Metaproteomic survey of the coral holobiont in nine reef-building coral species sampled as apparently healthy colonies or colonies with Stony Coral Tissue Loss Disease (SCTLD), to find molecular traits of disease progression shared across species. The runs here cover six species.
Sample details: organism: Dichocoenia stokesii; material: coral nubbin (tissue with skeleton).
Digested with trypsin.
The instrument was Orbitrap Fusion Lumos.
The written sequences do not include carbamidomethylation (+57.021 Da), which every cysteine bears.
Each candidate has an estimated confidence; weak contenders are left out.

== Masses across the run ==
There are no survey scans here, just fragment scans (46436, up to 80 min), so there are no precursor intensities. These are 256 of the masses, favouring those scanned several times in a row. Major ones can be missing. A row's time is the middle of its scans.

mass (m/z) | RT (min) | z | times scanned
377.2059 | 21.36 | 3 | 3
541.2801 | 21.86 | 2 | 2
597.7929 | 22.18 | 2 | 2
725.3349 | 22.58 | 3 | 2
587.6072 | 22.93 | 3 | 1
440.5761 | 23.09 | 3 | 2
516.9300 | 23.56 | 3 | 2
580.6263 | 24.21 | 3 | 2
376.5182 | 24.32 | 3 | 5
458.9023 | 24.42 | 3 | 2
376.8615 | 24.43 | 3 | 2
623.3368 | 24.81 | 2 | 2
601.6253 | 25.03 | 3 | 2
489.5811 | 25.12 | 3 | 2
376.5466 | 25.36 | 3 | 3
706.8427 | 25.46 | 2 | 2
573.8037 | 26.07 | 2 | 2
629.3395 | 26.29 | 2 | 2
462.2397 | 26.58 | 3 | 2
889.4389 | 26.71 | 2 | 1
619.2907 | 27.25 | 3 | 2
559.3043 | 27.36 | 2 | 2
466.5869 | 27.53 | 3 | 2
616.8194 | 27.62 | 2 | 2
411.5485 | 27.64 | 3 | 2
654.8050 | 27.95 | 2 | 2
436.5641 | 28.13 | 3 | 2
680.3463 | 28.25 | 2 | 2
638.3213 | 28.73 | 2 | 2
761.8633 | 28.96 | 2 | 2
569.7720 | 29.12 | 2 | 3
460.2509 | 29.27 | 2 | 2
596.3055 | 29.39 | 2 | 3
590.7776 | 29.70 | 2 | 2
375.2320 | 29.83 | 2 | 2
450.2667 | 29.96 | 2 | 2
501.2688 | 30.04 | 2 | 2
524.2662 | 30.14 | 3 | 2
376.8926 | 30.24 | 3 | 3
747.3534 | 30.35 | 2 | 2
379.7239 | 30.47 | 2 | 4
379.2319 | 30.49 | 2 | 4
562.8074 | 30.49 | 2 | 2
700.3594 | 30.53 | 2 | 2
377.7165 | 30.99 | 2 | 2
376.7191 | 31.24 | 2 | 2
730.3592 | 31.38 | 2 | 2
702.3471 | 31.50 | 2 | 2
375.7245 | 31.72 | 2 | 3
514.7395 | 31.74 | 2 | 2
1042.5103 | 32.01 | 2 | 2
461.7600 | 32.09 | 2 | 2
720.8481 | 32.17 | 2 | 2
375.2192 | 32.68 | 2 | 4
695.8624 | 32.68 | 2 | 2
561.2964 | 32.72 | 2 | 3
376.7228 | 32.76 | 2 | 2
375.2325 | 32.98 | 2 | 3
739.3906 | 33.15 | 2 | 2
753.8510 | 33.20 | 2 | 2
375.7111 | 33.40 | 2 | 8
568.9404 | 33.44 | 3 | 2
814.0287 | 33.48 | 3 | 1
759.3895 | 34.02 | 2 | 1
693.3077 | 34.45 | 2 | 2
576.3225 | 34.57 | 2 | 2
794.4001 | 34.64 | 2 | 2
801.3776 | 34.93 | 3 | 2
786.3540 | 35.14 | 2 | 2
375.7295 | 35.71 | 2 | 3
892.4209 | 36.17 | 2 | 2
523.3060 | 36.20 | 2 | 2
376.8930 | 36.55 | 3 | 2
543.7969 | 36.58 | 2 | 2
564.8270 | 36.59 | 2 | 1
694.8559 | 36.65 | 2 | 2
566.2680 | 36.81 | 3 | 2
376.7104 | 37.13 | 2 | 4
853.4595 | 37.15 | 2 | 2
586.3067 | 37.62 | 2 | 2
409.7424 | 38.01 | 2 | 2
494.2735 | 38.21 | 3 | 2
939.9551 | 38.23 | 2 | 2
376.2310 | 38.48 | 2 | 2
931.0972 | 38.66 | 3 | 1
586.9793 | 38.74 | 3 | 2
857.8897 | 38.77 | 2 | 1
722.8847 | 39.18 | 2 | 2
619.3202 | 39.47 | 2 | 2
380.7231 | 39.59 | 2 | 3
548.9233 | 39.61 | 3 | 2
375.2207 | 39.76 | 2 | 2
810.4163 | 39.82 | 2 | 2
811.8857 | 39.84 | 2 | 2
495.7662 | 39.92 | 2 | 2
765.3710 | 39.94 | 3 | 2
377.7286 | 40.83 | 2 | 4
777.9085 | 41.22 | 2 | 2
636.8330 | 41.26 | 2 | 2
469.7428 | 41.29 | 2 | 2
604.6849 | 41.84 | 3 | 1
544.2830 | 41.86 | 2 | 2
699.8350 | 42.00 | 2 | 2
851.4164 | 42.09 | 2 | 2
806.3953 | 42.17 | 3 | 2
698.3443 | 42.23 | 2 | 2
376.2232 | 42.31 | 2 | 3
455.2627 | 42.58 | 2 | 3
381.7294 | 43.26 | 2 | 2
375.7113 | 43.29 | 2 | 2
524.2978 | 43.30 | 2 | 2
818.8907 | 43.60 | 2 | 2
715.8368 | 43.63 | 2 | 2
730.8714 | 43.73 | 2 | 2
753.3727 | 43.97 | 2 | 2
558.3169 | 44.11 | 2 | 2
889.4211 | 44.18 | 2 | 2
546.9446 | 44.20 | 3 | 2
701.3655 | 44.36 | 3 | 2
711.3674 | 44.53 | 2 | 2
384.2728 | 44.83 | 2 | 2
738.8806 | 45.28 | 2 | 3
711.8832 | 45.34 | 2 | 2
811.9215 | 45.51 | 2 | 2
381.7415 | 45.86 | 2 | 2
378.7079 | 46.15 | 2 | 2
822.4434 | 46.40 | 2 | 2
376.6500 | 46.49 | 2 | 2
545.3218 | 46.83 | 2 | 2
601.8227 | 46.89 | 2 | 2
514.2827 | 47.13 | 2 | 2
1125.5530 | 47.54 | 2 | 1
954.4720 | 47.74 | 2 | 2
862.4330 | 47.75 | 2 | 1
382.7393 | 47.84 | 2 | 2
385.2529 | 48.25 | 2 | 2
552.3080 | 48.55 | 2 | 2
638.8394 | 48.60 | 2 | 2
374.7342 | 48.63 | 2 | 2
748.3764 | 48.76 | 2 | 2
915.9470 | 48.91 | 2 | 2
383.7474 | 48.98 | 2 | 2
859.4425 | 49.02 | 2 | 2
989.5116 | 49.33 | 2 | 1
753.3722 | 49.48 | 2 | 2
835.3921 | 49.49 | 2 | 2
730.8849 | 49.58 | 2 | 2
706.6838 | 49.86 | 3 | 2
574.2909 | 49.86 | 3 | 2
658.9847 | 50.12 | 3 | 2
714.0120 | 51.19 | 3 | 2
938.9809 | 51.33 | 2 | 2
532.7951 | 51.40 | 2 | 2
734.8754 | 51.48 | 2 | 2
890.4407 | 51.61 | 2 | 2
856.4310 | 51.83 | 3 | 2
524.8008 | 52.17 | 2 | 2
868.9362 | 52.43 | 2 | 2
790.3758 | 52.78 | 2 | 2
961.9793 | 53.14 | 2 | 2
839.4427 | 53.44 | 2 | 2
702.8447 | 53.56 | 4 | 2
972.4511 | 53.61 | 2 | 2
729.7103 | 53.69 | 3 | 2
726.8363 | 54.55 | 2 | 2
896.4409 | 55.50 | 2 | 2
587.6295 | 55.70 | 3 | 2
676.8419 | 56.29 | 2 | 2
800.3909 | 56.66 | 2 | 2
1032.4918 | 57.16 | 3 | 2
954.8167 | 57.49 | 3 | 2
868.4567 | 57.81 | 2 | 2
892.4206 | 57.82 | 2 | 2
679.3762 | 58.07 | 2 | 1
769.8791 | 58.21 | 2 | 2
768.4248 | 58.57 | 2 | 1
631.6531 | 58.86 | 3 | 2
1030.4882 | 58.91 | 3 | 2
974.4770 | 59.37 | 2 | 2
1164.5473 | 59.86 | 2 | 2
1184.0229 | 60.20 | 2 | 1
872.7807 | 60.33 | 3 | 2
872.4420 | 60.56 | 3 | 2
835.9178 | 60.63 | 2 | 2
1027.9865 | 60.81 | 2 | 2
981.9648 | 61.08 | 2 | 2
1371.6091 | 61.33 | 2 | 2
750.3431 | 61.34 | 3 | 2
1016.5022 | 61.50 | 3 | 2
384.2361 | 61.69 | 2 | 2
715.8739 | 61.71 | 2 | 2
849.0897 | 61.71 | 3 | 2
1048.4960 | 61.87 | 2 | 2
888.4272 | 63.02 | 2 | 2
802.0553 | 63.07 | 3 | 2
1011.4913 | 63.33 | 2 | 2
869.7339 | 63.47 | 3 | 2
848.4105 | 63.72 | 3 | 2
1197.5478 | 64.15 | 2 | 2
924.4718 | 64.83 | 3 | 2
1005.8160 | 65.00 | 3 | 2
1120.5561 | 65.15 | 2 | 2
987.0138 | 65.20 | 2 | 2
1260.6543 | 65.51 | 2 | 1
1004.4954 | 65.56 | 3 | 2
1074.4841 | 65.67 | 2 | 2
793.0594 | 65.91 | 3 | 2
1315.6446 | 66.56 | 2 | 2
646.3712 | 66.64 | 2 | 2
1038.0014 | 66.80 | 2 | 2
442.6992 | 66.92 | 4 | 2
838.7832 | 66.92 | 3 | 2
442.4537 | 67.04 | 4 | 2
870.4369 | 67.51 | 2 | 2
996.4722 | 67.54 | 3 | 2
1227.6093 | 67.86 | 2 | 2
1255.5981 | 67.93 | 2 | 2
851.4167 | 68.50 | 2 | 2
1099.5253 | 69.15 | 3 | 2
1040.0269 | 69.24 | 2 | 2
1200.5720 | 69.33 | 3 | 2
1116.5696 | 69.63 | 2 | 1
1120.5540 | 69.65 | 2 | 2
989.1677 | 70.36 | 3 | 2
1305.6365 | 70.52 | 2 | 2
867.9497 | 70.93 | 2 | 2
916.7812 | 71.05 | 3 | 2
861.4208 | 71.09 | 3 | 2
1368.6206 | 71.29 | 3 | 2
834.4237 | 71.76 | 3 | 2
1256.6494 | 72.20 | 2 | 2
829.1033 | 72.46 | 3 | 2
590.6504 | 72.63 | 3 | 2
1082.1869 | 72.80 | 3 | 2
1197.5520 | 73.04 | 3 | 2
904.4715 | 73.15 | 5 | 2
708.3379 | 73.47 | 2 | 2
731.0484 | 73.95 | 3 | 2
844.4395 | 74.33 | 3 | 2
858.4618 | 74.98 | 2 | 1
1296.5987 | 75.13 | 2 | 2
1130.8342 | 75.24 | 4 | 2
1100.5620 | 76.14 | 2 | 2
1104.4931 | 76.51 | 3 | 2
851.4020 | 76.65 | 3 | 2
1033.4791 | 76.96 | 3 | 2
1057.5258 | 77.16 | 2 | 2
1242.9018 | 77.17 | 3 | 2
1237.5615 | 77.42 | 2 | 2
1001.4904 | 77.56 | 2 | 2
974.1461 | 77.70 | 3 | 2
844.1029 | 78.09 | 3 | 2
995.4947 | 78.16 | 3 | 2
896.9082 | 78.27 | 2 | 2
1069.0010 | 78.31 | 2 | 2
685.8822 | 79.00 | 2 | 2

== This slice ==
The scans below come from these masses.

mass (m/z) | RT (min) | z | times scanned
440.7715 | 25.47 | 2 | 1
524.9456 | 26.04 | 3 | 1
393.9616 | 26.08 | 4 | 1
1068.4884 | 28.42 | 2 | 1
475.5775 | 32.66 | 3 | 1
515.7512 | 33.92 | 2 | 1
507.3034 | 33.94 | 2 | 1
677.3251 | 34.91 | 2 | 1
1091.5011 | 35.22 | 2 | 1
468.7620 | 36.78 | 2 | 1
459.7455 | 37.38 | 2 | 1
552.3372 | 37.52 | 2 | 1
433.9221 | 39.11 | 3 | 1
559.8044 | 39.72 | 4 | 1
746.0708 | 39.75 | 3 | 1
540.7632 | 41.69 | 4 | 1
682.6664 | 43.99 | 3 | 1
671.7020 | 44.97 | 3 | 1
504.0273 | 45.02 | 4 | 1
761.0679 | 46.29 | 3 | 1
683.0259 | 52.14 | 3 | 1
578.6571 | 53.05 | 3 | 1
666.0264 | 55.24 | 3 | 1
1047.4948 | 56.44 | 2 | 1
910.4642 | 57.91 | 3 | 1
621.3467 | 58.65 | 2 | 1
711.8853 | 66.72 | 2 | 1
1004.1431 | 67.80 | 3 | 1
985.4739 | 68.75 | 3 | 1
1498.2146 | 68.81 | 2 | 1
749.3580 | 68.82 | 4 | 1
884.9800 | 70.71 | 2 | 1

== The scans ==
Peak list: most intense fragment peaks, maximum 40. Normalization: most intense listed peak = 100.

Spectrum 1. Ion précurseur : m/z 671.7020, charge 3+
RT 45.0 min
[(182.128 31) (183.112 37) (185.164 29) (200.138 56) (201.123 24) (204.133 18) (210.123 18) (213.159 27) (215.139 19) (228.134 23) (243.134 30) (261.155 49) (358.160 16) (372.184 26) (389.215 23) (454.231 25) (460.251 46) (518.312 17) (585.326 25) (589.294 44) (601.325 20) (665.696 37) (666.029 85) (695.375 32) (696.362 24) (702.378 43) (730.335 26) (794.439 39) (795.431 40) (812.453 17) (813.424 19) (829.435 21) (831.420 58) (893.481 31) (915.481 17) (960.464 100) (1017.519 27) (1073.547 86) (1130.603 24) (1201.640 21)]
Interpreted peaks: y2 +GK (204.133), y3 +G (261.155), y4 +Q (389.215), y5 +A (460.251), y6 +E (589.294), y7 +L (702.378), y8 +E (831.420), y9 +E (960.464), y10 +L (1073.547), y11 +K (1201.640), y11(2+) (601.325), y15(2+) (829.435), y16(2+) +K (893.481), b2 +QV (228.134), b7 (812.453), y4-NH3 (372.184), b2-H2O (210.123), b4-NH3 (454.231), b6-H2O (695.375), b6-NH3 (696.362), b7-H2O (794.439), b7-NH3 (795.431), b9-H2O(2+) (518.312), a2 (200.138), precursor-H2O(3+) (665.696), precursor-NH3(3+) (666.029), internal LE-CO (215.139), internal LE (243.134), internal DLE (358.160)
Call: QVKDLEVKLEELEAQGGK
Match probability: 99%

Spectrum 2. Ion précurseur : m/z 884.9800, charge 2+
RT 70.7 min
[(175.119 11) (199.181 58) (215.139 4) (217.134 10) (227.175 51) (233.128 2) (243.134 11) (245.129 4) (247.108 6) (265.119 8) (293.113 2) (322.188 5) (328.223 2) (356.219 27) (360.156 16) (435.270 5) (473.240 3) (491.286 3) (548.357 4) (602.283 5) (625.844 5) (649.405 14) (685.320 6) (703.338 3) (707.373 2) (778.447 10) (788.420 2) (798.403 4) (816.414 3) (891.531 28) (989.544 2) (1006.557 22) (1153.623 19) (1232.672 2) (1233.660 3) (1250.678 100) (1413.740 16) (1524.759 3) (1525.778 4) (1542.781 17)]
Interpreted peaks: y1 +R (175.119), y2 +F (322.188), y3 +I (435.270), y4 +I (548.357), y5 +T (649.405), y6 +E (778.447), y7 +L (891.531), y8 +D (1006.557), y9 +F (1153.623), y10 +P (1250.678), y10(2+) (625.844), y11 +Y (1413.740), y11(2+) (707.373), y12 +E (1542.781), b2 +II (227.175), b3 +E (356.219), y10-H2O (1232.672), y10-NH3 (1233.660), y12-H2O (1524.759), a2 (199.181), a3 (328.223), internal TI (215.139), internal PF-CO (217.134), internal IE (243.134), internal PF (245.129), internal EY-CO (265.119), internal EY (293.113), internal PFD (360.156), internal PFDL (473.240), internal PFDLE (602.283)
Call: IIEYPFDLETIIFR
Match probability: 99%

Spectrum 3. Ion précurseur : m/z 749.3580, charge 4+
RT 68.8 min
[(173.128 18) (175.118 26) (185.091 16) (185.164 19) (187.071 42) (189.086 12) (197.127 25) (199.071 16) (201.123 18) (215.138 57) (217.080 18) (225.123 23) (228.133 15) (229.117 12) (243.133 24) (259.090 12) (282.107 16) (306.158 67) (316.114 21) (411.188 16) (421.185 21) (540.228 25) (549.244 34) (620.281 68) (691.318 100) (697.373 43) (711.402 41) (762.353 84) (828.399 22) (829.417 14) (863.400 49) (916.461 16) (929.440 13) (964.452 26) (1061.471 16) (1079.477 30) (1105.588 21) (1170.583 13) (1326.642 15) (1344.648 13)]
Interpreted peaks: y1 +R (175.118), y2 +M (306.158), y3 +D (421.185), y4 +Q (549.244), y5 +A (620.281), y6 +A (691.318), y7 +A (762.353), y8 +T (863.400), y9 +T (964.452), y10 +D (1079.477), b2 +EL (243.133), b12 (1344.648), y10-H2O (1061.471), b2-H2O (225.123), b4-H2O (411.188), b5-H2O (540.228), b12-H2O (1326.642), a2 (215.138), internal SL-CO (173.128), internal GE (187.071), internal ES-CO (189.086), internal ES-H2O (199.071), internal SL (201.123), internal ES (217.080), internal ID (229.117), internal EE (259.090), internal GEE (316.114)
Call: ELGEELESLKSELEESIDTTAAAQDMR
Match probability: 90%

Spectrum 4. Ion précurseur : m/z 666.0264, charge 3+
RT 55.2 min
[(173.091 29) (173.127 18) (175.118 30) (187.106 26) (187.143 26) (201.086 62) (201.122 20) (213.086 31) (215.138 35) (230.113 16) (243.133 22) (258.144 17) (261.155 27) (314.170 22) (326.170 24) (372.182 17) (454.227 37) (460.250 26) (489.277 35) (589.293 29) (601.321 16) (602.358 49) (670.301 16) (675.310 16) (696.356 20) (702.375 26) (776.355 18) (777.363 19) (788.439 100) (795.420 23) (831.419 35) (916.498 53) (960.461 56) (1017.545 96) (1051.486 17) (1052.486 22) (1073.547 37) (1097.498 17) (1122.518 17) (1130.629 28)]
Compared with scan 1, this peptide measures about 17.03 Da lighter. Recurring here: scan 1's y3, y5, y6, y7, y8, y9, y10 and y11(2+). Moved by the same mass: that scan's b7 to 795.420.
Interpreted peaks: y3 +GGK (261.155), y5 +AQ (460.250), y6 +E (589.293), y7 +L (702.375), y8 +E (831.419), y9 +E (960.461), y10 +L (1073.547), y11(2+) +K (601.321), b4 (454.227), b6 +LE (696.356), b7 +V (795.420), y2-NH3 (187.106), y4-NH3 (372.182), internal LEA (314.170)
Call: [Gln->pyro-Glu]-QVKDLEVKLEELEAQGGK
Match probability: 99%

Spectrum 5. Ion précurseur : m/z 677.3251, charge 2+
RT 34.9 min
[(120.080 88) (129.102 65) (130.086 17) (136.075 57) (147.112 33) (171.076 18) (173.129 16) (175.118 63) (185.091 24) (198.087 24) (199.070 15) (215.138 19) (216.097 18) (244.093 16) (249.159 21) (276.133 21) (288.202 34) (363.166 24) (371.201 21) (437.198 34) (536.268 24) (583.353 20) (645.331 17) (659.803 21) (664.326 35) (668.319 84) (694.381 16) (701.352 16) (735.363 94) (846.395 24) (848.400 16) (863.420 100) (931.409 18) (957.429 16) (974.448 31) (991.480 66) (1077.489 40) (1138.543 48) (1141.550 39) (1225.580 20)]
Interpreted peaks: y1 +R (175.118), y3 +MM (437.198), y4 +V (536.268), y5 +Q (664.326), y6 +A (735.363), y7 +Q (863.420), y8 +Q (991.480), y9 +F (1138.543), y10 +S (1225.580), b2 +QS (216.097), b3 +F (363.166), y7-NH3 (846.395), y8-NH3 (974.448), b2-H2O (198.087), b2-NH3 (199.070), precursor-H2O(2+) (668.319), internal FQ (276.133), Imm-F (120.080)
Call: QSFQQAQVMMR
Match probability: 99%

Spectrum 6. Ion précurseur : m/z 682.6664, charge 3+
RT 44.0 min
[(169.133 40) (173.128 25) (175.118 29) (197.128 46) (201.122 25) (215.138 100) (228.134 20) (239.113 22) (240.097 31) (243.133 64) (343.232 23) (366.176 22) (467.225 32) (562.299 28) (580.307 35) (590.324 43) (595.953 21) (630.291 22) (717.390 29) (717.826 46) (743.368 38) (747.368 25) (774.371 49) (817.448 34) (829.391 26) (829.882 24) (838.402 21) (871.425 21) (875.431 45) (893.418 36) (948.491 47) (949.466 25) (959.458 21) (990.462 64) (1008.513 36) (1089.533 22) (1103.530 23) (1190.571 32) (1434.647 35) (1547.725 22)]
Interpreted peaks: y5 (747.368), y6 +Q (875.431), y7 +D (990.462), y8 +V (1089.533), y9 +T (1190.571), y11 +DE (1434.647), y11(2+) (717.826), y12 +I (1547.725), y12(2+) (774.371), y13(2+) +Q (838.402), b2 +LE (243.133), y13-H2O(2+) (829.391), y13-NH3(2+) (829.882), y14-H2O(2+) (893.418), a2 (215.138), internal TV-CO (173.128), internal TV (201.122)
Call: LEQQIDETVDQWEREK
Match probability: 99%

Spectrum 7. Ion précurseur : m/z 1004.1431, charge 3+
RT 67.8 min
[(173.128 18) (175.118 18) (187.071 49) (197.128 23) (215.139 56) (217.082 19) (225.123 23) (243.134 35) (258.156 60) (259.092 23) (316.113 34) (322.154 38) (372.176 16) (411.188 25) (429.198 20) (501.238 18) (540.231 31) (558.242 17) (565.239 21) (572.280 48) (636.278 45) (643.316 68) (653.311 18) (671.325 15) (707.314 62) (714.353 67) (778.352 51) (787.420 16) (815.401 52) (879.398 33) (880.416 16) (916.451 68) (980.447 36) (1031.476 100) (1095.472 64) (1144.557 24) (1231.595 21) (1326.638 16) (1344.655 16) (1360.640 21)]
Relative to scan 3, the neutral mass is about 16.00 Da heavier. Recurring here: that scan's b2, b12 and y1. Shifted by that mass: that scan's y2 to 322.154, y4 to 565.239, y5 to 636.278, y6 to 707.314, y7 to 778.352.
Interpreted peaks: y1 +R (175.118), y2 +M[Oxidation] (322.154), y4 +QD (565.239), y5 +A (636.278), y6 +A (707.314), y7 +A (778.352), y8 +T (879.398), y9 +T (980.447), y10 +D (1095.472), b2 +EL (243.134), b4 +GE (429.198), b5 +E (558.242), b6 +L (671.325), b12 (1344.655), y2-CH4SO (258.156), y4-CH4SO (501.238), y5-CH4SO (572.280), y6-CH4SO (643.316), y7-CH4SO (714.353), y8-CH4SO (815.401), y9-CH4SO (916.451), y10-CH4SO (1031.476), y11-CH4SO (1144.557), y12-CH4SO (1231.595), y13-CH4SO (1360.640), b2-H2O (225.123), b4-H2O (411.188), b5-H2O (540.231), b6-H2O (653.311), b12-H2O (1326.638), a2 (215.139), internal GE (187.071), internal ES (217.082), internal EE (259.092), internal GEE (316.113), internal EEL (372.176)
Call: ELGEELESLKSELEESIDTTAAAQDM[Oxidation]R
Match probability: 99%

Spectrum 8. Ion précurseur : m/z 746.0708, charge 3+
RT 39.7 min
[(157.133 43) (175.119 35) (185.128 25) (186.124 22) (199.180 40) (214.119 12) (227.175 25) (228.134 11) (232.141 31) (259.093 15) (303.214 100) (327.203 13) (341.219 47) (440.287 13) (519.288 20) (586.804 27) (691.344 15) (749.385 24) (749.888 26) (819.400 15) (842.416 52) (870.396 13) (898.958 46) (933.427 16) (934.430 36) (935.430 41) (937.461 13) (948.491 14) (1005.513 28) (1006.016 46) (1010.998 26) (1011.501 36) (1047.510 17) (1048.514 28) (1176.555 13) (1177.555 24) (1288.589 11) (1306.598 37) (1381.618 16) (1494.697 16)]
Interpreted peaks: y1 +R (175.119), y2 +K (303.214), y4 +TD (519.288), y10(2+) (586.804), y13(2+) +PID (749.385), y15(2+) +GE (842.416), y16(2+) +I (898.958), y17(2+) +V (948.491), y18(2+) +N (1005.513), b2 +II (227.175), b3 +N (341.219), b4 +V (440.287), a2 (199.180), internal NV-CO (186.124), internal NV (214.119), internal IN (228.134), internal INV (327.203), y13(2+) isotope (749.888), y18(2+) isotope (1006.016)
Call: IINVIGEPIDERGPVDTDKR
Match probability: 90%

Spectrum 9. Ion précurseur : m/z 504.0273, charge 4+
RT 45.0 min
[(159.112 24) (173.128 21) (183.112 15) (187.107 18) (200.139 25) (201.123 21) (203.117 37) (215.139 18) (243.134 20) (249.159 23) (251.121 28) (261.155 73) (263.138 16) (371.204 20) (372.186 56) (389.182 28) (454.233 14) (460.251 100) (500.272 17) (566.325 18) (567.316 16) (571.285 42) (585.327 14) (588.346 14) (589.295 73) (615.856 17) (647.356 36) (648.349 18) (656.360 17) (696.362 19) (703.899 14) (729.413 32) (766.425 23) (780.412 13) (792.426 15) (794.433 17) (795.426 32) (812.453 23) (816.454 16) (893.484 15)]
The same neutral mass as scan 1, in a different charge state and at about the same time. The peaks in common include scan 1's b7, y3, y5, y6 and y16(2+).
Interpreted peaks: y3 +GGK (261.155), y5 +AQ (460.251), y6 +E (589.295), y16(2+) (893.484), b7 (812.453), b11(2+) (656.360), y2-NH3 (187.107), y4-H2O (371.204), y4-NH3 (372.186), y6-H2O (571.285), b4-NH3 (454.233), b5-H2O (566.325), b5-NH3 (567.316), b6-NH3 (696.362), b7-H2O (794.433), b7-NH3 (795.426), b11-H2O(2+) (647.356), b12-H2O(2+) (703.899), a2 (200.139), internal LE-CO (215.139), internal LE (243.134), internal KLEE (500.272)
Call: QVKDLEVKLEELEAQGGK
Match probability: 90%

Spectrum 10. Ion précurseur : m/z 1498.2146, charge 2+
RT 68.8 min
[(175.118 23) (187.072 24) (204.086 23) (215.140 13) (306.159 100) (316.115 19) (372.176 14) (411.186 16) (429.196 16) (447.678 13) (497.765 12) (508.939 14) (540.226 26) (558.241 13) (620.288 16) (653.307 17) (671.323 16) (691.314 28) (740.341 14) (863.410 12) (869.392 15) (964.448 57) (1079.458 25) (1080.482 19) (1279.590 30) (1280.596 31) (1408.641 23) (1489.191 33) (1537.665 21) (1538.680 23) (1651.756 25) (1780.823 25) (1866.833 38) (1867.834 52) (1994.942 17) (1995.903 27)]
Interpreted peaks: y1 +R (175.118), y2 +M (306.159), y5 +AQD (620.288), y6 +A (691.314), y8 +TA (863.410), y9 +T (964.448), y10 +D (1079.458), y12 +SI (1279.590), y13 +E (1408.641), y14 +E (1537.665), y17 +SEL (1866.833), y18 +K (1994.942), b4 (429.196), b5 +E (558.241), b6 +L (671.323), b4-H2O (411.186), b5-H2O (540.226), b6-H2O (653.307), b8-H2O (869.392), a2 (215.140), precursor-NH3(2+) (1489.191), internal GE (187.072), internal GEE (316.115), internal EEL (372.176), y12 isotope (1280.596), y14 isotope (1538.680), y17 isotope (1867.834)
Call: ELGEELESLKSELEESIDTTAAAQDMR isolated at M+1
Match probability: 99%

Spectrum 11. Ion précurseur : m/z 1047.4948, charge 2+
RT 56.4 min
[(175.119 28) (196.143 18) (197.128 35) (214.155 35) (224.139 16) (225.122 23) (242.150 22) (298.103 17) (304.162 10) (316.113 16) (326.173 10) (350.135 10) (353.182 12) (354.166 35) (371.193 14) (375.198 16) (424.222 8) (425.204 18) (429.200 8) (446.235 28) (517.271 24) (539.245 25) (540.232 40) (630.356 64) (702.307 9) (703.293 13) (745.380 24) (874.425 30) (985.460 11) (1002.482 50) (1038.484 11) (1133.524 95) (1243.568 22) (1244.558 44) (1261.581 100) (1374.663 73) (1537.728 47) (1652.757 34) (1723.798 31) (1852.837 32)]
Interpreted peaks: no ion series assigned
Call: no confident match

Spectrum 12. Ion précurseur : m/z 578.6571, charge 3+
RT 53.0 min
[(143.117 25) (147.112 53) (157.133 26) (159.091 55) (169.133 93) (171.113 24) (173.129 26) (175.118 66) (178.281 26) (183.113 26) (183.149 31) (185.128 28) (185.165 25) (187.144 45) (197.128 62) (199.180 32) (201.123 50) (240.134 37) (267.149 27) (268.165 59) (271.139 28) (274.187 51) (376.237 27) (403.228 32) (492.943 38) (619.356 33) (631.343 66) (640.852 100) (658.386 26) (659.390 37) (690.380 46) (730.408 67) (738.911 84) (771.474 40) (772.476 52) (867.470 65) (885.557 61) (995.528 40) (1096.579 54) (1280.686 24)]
Interpreted peaks: no ion series assigned
Call: none found

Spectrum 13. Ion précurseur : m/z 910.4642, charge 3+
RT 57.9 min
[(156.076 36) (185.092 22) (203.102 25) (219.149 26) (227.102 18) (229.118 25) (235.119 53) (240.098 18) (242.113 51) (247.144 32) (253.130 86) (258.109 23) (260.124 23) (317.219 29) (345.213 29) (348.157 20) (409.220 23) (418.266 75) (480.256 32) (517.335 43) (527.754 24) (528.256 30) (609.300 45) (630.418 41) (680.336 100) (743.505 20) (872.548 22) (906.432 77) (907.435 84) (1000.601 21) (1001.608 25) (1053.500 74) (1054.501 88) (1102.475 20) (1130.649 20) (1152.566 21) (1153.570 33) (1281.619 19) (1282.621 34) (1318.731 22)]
Interpreted peaks: y3 +GIK (317.219), y4 +T (418.266), y5 +V (517.335), y6 +L (630.418), y7 +I (743.505), y8 +E (872.548), y9 +Q (1000.601), b4 (409.220), b5 +A (480.256), b6 +E (609.300), b7 +A (680.336), b9 +PE (906.432), b10 +F (1053.500), b11 +V (1152.566), b12 +E (1281.619), internal FV-CO (219.149), internal PE (227.102), internal VE (229.118), internal EQ-H2O (240.098), internal FV (247.144), internal EQ (258.109), b9 isotope (907.435), y9 isotope (1001.608), b10 isotope (1054.501)
Call: AAIH[Oxidation]AEAPEFVEMSTEQEILVTGIK
Match probability: 70%
Next best: other - 30%

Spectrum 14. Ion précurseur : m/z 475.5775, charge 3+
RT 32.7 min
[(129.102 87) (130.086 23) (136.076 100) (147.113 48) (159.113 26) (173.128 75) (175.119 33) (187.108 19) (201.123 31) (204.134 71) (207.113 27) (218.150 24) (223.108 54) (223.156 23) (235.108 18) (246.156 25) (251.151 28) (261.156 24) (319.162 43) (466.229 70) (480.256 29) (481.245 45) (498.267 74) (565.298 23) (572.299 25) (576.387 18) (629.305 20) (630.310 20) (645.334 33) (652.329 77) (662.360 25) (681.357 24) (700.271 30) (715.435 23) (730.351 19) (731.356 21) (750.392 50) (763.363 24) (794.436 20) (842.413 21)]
Interpreted peaks: y1 +K (147.113), y2 +G (204.134), y3 +D (319.162), y4 +F (466.229), y5 +V (565.298), y6 +S (652.329), b5 (498.267), b6 +F (645.334), b9(2+) +QSV (480.256), y1-H2O (129.102), y1-NH3 (130.086), y2-NH3 (187.108), y7-NH3 (763.363), b5-NH3 (481.245), b8-H2O (842.413)
Call: KPTGNFQSVFDGK
Match probability: 99%

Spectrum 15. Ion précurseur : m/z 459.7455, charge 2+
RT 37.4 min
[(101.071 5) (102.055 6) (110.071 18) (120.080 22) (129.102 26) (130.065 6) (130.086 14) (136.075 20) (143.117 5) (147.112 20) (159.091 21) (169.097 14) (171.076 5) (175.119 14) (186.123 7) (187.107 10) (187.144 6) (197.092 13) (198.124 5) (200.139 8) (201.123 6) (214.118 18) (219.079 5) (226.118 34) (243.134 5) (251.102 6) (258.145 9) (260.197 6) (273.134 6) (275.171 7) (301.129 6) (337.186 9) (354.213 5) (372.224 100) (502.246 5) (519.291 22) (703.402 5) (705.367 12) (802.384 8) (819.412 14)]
Interpreted peaks: y1 +K (147.112), y2 +Q (275.171), y3 +P (372.224), y4 +F (519.291), y5 +W (705.367), y6 +N (819.412), b2 +VN (214.118), y1-H2O (129.102), y1-NH3 (130.086), y2-NH3 (258.145), y3-H2O (354.213), y6-NH3 (802.384), b2-NH3 (197.092), a2 (186.123), internal PQ-CO (198.124), internal PQ (226.118), internal NW-CO (273.134), internal NW (301.129), Imm-Q (101.071), Imm-F (120.080), Imm-W (159.091)
Call: VNWFPQK
Match probability: 99%

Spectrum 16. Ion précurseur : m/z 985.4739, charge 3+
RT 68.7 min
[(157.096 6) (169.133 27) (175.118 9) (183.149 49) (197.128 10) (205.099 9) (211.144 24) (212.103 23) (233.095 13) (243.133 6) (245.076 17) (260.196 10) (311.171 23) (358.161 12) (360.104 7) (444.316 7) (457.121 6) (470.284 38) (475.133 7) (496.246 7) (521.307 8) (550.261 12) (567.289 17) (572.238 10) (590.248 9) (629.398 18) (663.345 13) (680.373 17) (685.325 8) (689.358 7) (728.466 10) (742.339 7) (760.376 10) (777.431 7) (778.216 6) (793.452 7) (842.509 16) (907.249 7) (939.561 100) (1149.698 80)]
Interpreted peaks: y2 +LK (260.196), y4 +AI (444.316), y6 +NA (629.398), y7 +V (728.466), y8 +N (842.509), y9 +P (939.561), y9(2+) (470.284), y11 +PL (1149.698), b2 +TM (233.095), b5 +LED (590.248), b5-H2O (572.238), b6-H2O (685.325), b7-H2O (742.339), a2 (205.099), internal PV-CO (169.133), internal PL-CO (183.149), internal PV (197.128), internal PL (211.144), internal PN (212.103), internal LE (243.133), internal ED (245.076), internal PNV (311.171), internal LED (358.161), internal DED (360.104), internal DEDD (475.133), internal PLPNV (521.307), internal PNVNAA (567.289)
Call: TMLEDLGMDEDDDEPVPLPNVNAAILK
Match probability: 90%

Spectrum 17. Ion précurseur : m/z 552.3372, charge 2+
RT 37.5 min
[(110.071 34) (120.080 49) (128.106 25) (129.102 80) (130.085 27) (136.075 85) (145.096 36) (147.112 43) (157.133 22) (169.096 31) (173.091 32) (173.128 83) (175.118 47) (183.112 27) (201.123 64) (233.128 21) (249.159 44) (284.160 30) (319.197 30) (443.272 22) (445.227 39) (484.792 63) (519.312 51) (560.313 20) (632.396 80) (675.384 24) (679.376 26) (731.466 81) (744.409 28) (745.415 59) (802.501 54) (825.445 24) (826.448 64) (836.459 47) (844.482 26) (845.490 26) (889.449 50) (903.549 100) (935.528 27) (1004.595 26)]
Interpreted peaks: y1 +K (147.112), y3 +TA (319.197), y5 +SI (519.312), y6 +L (632.396), y7 +V (731.466), y8 +A (802.501), y9 +T (903.549), y10 +T (1004.595), b2 +VT (201.123), y1-H2O (129.102), y1-NH3 (130.085), y9-H2O(2+) (443.272), b2-H2O (183.112), b3-H2O (284.160), a2 (173.128), internal TA-CO (145.096), internal TA (173.091)
Call: VTTAVLSITAK
Match probability: 99%

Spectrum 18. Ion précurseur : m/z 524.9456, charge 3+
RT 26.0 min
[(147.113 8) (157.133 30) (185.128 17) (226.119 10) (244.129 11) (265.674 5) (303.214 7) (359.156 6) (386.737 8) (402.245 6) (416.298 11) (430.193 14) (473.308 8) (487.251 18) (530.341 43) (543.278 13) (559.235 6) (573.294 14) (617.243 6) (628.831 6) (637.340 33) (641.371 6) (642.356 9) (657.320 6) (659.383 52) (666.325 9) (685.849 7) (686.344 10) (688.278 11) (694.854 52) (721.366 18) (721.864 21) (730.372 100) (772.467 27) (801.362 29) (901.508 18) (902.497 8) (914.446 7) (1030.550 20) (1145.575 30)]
Interpreted peaks: y1 +K (147.113), y2 +R (303.214), y3 +L (416.298), y4 +N (530.341), y4(2+) (265.674), y5 +E (659.383), y6 +L (772.467), y6(2+) (386.737), y7 +E (901.508), y8 +E (1030.550), y9 +D (1145.575), y9(2+) (573.294), y10(2+) +K (637.340), y11(2+) +D (694.854), y12(2+) +A (730.372), y12(3+) (487.251), b2 +IA (185.128), b5 +DKD (543.278), b7 +EE (801.362), b8 +L (914.446), y5-H2O (641.371), y5-NH3 (642.356), y10-NH3(2+) (628.831), y11-H2O(2+) (685.849), y11-NH3(2+) (686.344), y12-H2O(2+) (721.366), y12-NH3(2+) (721.864), a2 (157.133), internal DK (244.129), internal DKD (359.156), internal ADKD (430.193)
Call: IADKDEELENLRK
Match probability: 99%

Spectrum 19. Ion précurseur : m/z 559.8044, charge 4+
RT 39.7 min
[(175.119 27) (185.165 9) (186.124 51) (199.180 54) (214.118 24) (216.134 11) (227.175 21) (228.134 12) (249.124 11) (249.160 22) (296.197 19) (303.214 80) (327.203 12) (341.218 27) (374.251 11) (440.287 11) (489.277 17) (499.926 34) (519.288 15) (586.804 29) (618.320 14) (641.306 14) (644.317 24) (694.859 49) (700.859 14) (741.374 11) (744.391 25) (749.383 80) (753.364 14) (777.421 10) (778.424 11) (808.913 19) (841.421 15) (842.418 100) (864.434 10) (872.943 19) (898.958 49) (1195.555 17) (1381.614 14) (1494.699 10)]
The same neutral mass as scan 8, in a different charge state and at about the same time. Shared peaks include scan 8's b4, y1, y2, y4, y10(2+), y13(2+), y15(2+) and y16(2+).
Interpreted peaks: y1 +R (175.119), y2 +K (303.214), y4 +TD (519.288), y10(2+) (586.804), y11(2+) +D (644.317), y12(2+) +I (700.859), y13(2+) +P (749.383), y13(3+) (499.926), y15(2+) +GE (842.418), y16(2+) +I (898.958), b2 +II (227.175), b3 +N (341.218), b4 +V (440.287), a2 (199.180), internal NV-CO (186.124), internal NV (214.118), internal IN (228.134), internal INV (327.203)
Call: IINVIGEPIDERGPVDTDKR
Match probability: 99%

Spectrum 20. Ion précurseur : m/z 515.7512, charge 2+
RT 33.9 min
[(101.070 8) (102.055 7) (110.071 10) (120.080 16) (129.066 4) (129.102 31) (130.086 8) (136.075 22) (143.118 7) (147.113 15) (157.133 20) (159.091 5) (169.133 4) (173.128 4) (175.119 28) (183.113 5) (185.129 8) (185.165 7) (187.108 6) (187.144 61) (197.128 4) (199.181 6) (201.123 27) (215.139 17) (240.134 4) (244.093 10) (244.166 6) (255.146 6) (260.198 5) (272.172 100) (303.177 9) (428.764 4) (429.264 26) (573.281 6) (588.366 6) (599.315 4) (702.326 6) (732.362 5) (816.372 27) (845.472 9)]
Interpreted peaks: y1 +R (175.119), y2 +P (272.172), y4 +WD (573.281), y5 +E (702.326), y6 +N (816.372), b2 +TL (215.139), y2-NH3 (255.146), b2-H2O (197.128), a2 (187.144), internal NE (244.093), Imm-E (102.055), Imm-W (159.091)
Call: TLNEWDPR
Match probability: 99%

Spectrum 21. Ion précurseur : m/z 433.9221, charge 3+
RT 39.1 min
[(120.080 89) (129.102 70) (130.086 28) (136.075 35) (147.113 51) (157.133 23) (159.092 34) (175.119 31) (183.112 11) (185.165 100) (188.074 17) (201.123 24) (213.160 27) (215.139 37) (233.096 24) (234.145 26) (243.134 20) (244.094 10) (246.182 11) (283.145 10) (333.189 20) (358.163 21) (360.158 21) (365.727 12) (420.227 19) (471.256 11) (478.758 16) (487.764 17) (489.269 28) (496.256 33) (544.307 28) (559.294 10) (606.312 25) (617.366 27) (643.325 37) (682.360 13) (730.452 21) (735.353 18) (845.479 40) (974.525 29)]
Interpreted peaks: y1 +K (147.113), y2 +V (246.182), y4 +DQ (489.269), y5 +K (617.366), y6 +L (730.452), y6(2+) (365.727), y7 +D (845.479), y8 +E (974.525), y8(2+) (487.764), y9(2+) +L (544.307), b2 +LV (213.160), y1-H2O (129.102), y1-NH3 (130.086), y4-H2O (471.256), y8-H2O(2+) (478.758), a2 (185.165), internal LED (358.163)
Call: LVLEDLKDQVK
Match probability: 99%

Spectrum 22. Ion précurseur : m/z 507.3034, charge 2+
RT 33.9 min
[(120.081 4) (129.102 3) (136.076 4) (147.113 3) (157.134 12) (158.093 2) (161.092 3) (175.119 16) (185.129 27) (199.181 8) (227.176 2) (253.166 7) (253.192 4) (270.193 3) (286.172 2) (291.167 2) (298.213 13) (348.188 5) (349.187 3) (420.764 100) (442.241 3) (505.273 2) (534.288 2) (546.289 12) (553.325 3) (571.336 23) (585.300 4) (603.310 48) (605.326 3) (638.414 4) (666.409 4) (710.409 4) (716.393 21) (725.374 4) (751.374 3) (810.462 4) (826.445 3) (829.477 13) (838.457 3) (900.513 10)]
Interpreted peaks: y1 +K (147.113), y3 +SG (291.167), y4 +G (348.188), y6 +PT (546.289), y7 +G (603.310), y8 +I (716.393), y9 +L (829.477), y10 +A (900.513), b2 +IA (185.129), b3 +L (298.213), y1-H2O (129.102), y7-H2O (585.300), a2 (157.134), internal LI-CO (199.181), internal LI (227.176)
Call: IALIGPTGSGK
Match probability: 99%

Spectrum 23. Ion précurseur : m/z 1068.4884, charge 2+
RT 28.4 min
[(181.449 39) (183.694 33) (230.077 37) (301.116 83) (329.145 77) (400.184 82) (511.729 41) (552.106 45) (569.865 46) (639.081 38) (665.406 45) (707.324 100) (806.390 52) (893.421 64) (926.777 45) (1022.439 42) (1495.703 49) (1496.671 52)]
Interpreted peaks: y6 (707.324), y7 +V (806.390), y8 +S (893.421), b3 +VDN (329.145), b4 +A (400.184), internal DNA (301.116)
Call: VDNALQSGNSQESVTEQDSK
Match probability: 90%

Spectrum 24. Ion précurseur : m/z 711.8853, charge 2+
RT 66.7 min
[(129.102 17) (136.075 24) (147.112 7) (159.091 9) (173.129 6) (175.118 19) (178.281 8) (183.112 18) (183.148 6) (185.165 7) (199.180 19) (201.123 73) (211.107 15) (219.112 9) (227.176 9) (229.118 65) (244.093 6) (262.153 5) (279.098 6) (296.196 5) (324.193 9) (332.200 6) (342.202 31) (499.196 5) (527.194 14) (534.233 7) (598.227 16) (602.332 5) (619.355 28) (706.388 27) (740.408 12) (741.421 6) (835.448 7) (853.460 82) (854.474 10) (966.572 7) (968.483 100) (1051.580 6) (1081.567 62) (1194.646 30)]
Interpreted peaks: y1 +R (175.118), y2 +S (262.153), y5 +PFL (619.355), y6 +S (706.388), y7 +F (853.460), y8 +D (968.483), y9 +L (1081.567), y10 +L (1194.646), b2 +EV (229.118), b3 +L (342.202), y5-NH3 (602.332), y7-H2O (835.448), b2-H2O (211.107), b3-H2O (324.193), a2 (201.123), internal LL-CO (199.180), internal LL (227.176)
Call: EVLLDFSPFLSR
Match probability: 99%

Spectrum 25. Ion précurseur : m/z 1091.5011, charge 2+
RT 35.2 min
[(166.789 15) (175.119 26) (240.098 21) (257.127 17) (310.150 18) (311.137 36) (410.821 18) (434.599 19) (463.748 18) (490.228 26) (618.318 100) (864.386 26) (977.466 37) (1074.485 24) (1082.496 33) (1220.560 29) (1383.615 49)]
Interpreted peaks: y1 +R (175.119), y4 +GEE (490.228), y5 +K (618.318), y7 +MD (864.386), y8 +L (977.466), y10 +QD (1220.560), y11 +Y (1383.615), b2 +QQ (257.127), y9-H2O (1074.485), b2-NH3 (240.098), b3-H2O (310.150), b3-NH3 (311.137), precursor-H2O(2+) (1082.496)
Call: QQALDDKYQDLMDKGEER
Match probability: 90%

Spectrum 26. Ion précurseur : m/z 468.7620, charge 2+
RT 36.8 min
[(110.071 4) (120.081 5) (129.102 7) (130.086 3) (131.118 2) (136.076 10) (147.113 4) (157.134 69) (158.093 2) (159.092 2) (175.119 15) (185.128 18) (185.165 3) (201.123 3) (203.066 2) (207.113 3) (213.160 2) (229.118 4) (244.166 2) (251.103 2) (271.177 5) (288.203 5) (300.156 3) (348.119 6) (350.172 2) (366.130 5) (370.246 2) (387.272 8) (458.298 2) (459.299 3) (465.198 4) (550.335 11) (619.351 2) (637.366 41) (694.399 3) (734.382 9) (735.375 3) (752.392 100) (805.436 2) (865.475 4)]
Interpreted peaks: y1 +R (175.119), y2 +I (288.203), y3 +V (387.272), y4 +Y (550.335), y5 +S (637.366), y6 +D (752.392), y7 +L (865.475), b2 +AL (185.128), b3 +D (300.156), y1-NH3 (158.093), y2-NH3 (271.177), y3-NH3 (370.246), y5-H2O (619.351), y6-H2O (734.382), y6-NH3 (735.375), a2 (157.134), internal VI-CO (185.165), internal LD-CO (201.123), internal DS (203.066), internal VI (213.160), internal LD (229.118), internal SY (251.103), internal DSY-H2O (348.119), internal SYV (350.172), internal DSY (366.130), internal DSYV (465.198), Imm-Y (136.076)
Call: ALDSYVIR
Match probability: 99%

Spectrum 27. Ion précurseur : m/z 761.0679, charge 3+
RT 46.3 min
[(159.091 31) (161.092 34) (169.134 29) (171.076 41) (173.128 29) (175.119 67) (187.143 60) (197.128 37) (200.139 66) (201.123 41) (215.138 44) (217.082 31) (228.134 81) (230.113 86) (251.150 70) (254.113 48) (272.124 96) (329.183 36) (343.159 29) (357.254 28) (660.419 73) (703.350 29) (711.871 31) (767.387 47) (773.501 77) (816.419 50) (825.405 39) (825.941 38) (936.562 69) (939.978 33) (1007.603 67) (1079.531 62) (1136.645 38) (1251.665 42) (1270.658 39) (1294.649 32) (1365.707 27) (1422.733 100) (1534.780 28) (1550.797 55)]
Interpreted peaks: y3 +PLK (357.254), y5 +FR (660.419), y6 +I (773.501), y7 +Y (936.562), y8 +A (1007.603), y9 +E (1136.645), y10 +D (1251.665), y11 +N (1365.707), y12 +G (1422.733), y12(2+) (711.871), y13 +Q (1550.797), y16(2+) +TQV (939.978), y12-NH3(2+) (703.350), y13-NH3(2+) (767.387), y14-H2O(2+) (816.419), b2-H2O (171.076), b3-H2O (272.124), a2 (161.092), internal TI-CO (187.143), internal TI-H2O (197.128), internal QV-CO (200.139), internal TI (215.138), internal QV (228.134), internal TQ (230.113), internal TQV (329.183)
Call: TSTITQVQGNDEAYIFRPLK
Match probability: 99%

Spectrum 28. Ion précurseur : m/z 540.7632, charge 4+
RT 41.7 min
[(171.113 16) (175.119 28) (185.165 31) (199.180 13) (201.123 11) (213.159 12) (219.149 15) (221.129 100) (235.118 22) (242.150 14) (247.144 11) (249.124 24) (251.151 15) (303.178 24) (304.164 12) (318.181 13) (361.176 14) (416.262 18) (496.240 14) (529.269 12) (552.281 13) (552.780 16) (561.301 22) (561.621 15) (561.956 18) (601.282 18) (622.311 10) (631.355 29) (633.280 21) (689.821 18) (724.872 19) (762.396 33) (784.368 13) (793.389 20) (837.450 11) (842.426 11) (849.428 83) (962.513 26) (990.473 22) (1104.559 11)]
Interpreted peaks: y1 +R (175.119), y3 +GA (303.178), y4 +I (416.262), y6 +SQ (631.355), y8 +AM[Oxidation] (849.428), y9 +L (962.513), y13(2+) (724.872), y14(3+) +H (529.269), y15(3+) +P (561.621), b2 +TF (249.124), a2 (221.129), internal IG (171.113), internal PH (235.118), internal QI (242.150), internal HL (251.151), y15(3+) isotope (561.956)
Call: TFNDPHFTTHLAM[Oxidation]SQIGAR
Match probability: 99%

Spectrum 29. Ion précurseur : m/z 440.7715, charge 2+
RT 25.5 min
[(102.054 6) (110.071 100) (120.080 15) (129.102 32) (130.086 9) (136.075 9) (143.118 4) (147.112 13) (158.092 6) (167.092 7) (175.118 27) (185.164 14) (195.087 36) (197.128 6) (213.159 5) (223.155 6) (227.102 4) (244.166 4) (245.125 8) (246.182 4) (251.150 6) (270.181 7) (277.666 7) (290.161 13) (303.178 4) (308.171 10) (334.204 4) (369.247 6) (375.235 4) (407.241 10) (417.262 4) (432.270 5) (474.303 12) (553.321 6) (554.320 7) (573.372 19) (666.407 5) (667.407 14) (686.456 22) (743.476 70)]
Interpreted peaks: y1 +R (175.118), y3 +IS (375.235), y4 +V (474.303), y5 +V (573.372), y6 +L (686.456), y7 +G (743.476), b2 +HG (195.087), b3 +L (308.171), b4 +V (407.241), y1-NH3 (158.092), y2-NH3 (245.125), b3-H2O (290.161), a2 (167.092), internal LV-CO (185.164), internal LV (213.159), internal GLV (270.181), internal GLVV (369.247), Imm-H (110.071)
Call: HGLVVISR
Match probability: 99%

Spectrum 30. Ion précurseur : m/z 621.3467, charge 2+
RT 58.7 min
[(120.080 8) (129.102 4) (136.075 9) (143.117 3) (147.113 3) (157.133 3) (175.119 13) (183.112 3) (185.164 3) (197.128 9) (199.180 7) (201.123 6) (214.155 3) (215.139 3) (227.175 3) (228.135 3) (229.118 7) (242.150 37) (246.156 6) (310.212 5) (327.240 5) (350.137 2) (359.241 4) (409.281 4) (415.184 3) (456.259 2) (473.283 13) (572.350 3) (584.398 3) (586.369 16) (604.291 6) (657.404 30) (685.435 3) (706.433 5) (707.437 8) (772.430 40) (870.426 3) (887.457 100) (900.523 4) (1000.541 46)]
Interpreted peaks: y1 +R (175.119), y2 +A (246.156), y3 +L (359.241), y4 +N (473.283), y5 +L (586.369), y6 +A (657.404), y7 +D (772.430), y8 +D (887.457), y9 +I (1000.541), b3 +AGL (242.150), y4-NH3 (456.259), y8-NH3 (870.426), a3 (214.155), internal LI-CO (199.180), internal ID-CO (201.123), internal LI (227.175), internal LN (228.135), internal ID (229.118), internal IDDA (415.184)
Call: AGLIDDALNLAR
Match probability: 50%
Next best: AGLLDDALNLAR - 50%

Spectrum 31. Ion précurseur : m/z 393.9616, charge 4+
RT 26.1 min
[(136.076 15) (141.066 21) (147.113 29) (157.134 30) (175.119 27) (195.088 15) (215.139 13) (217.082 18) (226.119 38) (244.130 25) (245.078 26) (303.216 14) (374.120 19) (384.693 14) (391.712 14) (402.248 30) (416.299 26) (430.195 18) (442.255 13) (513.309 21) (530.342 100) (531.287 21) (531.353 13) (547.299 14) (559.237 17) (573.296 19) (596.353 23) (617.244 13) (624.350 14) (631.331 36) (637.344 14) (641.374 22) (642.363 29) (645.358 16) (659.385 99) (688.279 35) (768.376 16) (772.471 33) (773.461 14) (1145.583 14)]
Same neutral mass as scan 18, at another charge and at about the same time. The peaks in common include that scan's y2, y3, y4, y5, y6, y9, y9(2+) and y10(2+).
Interpreted peaks: y1 +K (147.113), y2 +R (303.216), y3 +L (416.299), y4 +N (530.342), y5 +E (659.385), y6 +L (772.471), y9 +DEE (1145.583), y9(2+) (573.296), y10(2+) +K (637.344), y5-H2O (641.374), y5-NH3 (642.363), y7-H2O(2+) (442.255), a2 (157.134), internal DE-CO (217.082), internal DK (244.130), internal DE (245.078), internal DEE (374.120), internal ADKD (430.195)
Call: IADKDEELENLRK
Match probability: 99%

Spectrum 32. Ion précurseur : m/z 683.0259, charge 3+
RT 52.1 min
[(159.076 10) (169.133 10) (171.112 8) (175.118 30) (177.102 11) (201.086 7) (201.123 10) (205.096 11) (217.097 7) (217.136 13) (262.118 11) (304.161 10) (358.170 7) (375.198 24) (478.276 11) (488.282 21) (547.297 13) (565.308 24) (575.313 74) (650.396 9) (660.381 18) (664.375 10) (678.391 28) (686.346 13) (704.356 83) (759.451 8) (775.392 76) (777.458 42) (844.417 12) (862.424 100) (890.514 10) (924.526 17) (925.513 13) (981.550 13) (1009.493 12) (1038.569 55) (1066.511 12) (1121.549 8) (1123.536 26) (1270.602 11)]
Interpreted peaks: y1 +R (175.118), y2 +E (304.161), y3 +A (375.198), y4 +L (488.282), y5 +S (575.313), y6 +E (704.356), y7 +A (775.392), y8 +S (862.424), y9 +F (1009.493), y10 +G (1066.511), y11 +G (1123.536), y12 +F (1270.602), b2 +IG (171.112), b5 +AVH (478.276), b6 +S (565.308), b7 +I (678.391), b8 +V (777.458), b9 +F (924.526), b10 +G (981.550), b11 +G (1038.569), y3-NH3 (358.170), y6-H2O (686.346), y8-H2O (844.417), b6-H2O (547.297), b7-H2O (660.381), b8-H2O (759.451), a7 (650.396), internal SA (159.076), internal FG-CO (177.102), internal AE (201.086), internal SI (201.123), internal FG (205.096), internal FGG (262.118)
Call: IGAVHSIVFGGFSAESLAER
Match probability: 99%

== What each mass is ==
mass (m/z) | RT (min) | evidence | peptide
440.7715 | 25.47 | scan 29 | HGLVVISR
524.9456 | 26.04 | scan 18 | IADKDEELENLRK
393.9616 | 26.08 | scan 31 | IADKDEELENLRK
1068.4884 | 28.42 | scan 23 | VDNALQSGNSQESVTEQDSK
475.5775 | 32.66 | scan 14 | KPTGNFQSVFDGK
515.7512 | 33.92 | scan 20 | TLNEWDPR
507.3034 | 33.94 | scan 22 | IALIGPTGSGK
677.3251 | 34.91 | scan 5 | QSFQQAQVMMR
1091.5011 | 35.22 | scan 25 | QQALDDKYQDLMDKGEER
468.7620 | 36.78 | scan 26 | ALDSYVIR
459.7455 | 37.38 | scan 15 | VNWFPQK
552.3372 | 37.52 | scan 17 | VTTAVLSITAK
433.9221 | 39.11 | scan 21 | LVLEDLKDQVK
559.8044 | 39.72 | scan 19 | IINVIGEPIDERGPVDTDKR
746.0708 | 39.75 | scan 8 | IINVIGEPIDERGPVDTDKR
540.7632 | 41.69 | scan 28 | TFNDPHFTTHLAM[Oxidation]SQIGAR
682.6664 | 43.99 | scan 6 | LEQQIDETVDQWEREK
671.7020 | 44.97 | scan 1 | QVKDLEVKLEELEAQGGK
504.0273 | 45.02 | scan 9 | QVKDLEVKLEELEAQGGK
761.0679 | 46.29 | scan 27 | TSTITQVQGNDEAYIFRPLK
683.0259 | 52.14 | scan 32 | IGAVHSIVFGGFSAESLAER
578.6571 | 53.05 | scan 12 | no label
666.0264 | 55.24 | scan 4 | [Gln->pyro-Glu]-QVKDLEVKLEELEAQGGK
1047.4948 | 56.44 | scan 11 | no label
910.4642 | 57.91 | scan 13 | AAIH[Oxidation]AEAPEFVEMSTEQEILVTGIK (uncertain)
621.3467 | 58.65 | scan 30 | AGLIDDALNLAR (I or L uncertain)
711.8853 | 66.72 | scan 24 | EVLLDFSPFLSR
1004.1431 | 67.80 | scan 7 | ELGEELESLKSELEESIDTTAAAQDM[Oxidation]R
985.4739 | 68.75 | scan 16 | TMLEDLGMDEDDDEPVPLPNVNAAILK
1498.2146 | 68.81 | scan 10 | ELGEELESLKSELEESIDTTAAAQDMR isolated at M+1
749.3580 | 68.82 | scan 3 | ELGEELESLKSELEESIDTTAAAQDMR
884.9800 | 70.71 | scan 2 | IIEYPFDLETIIFR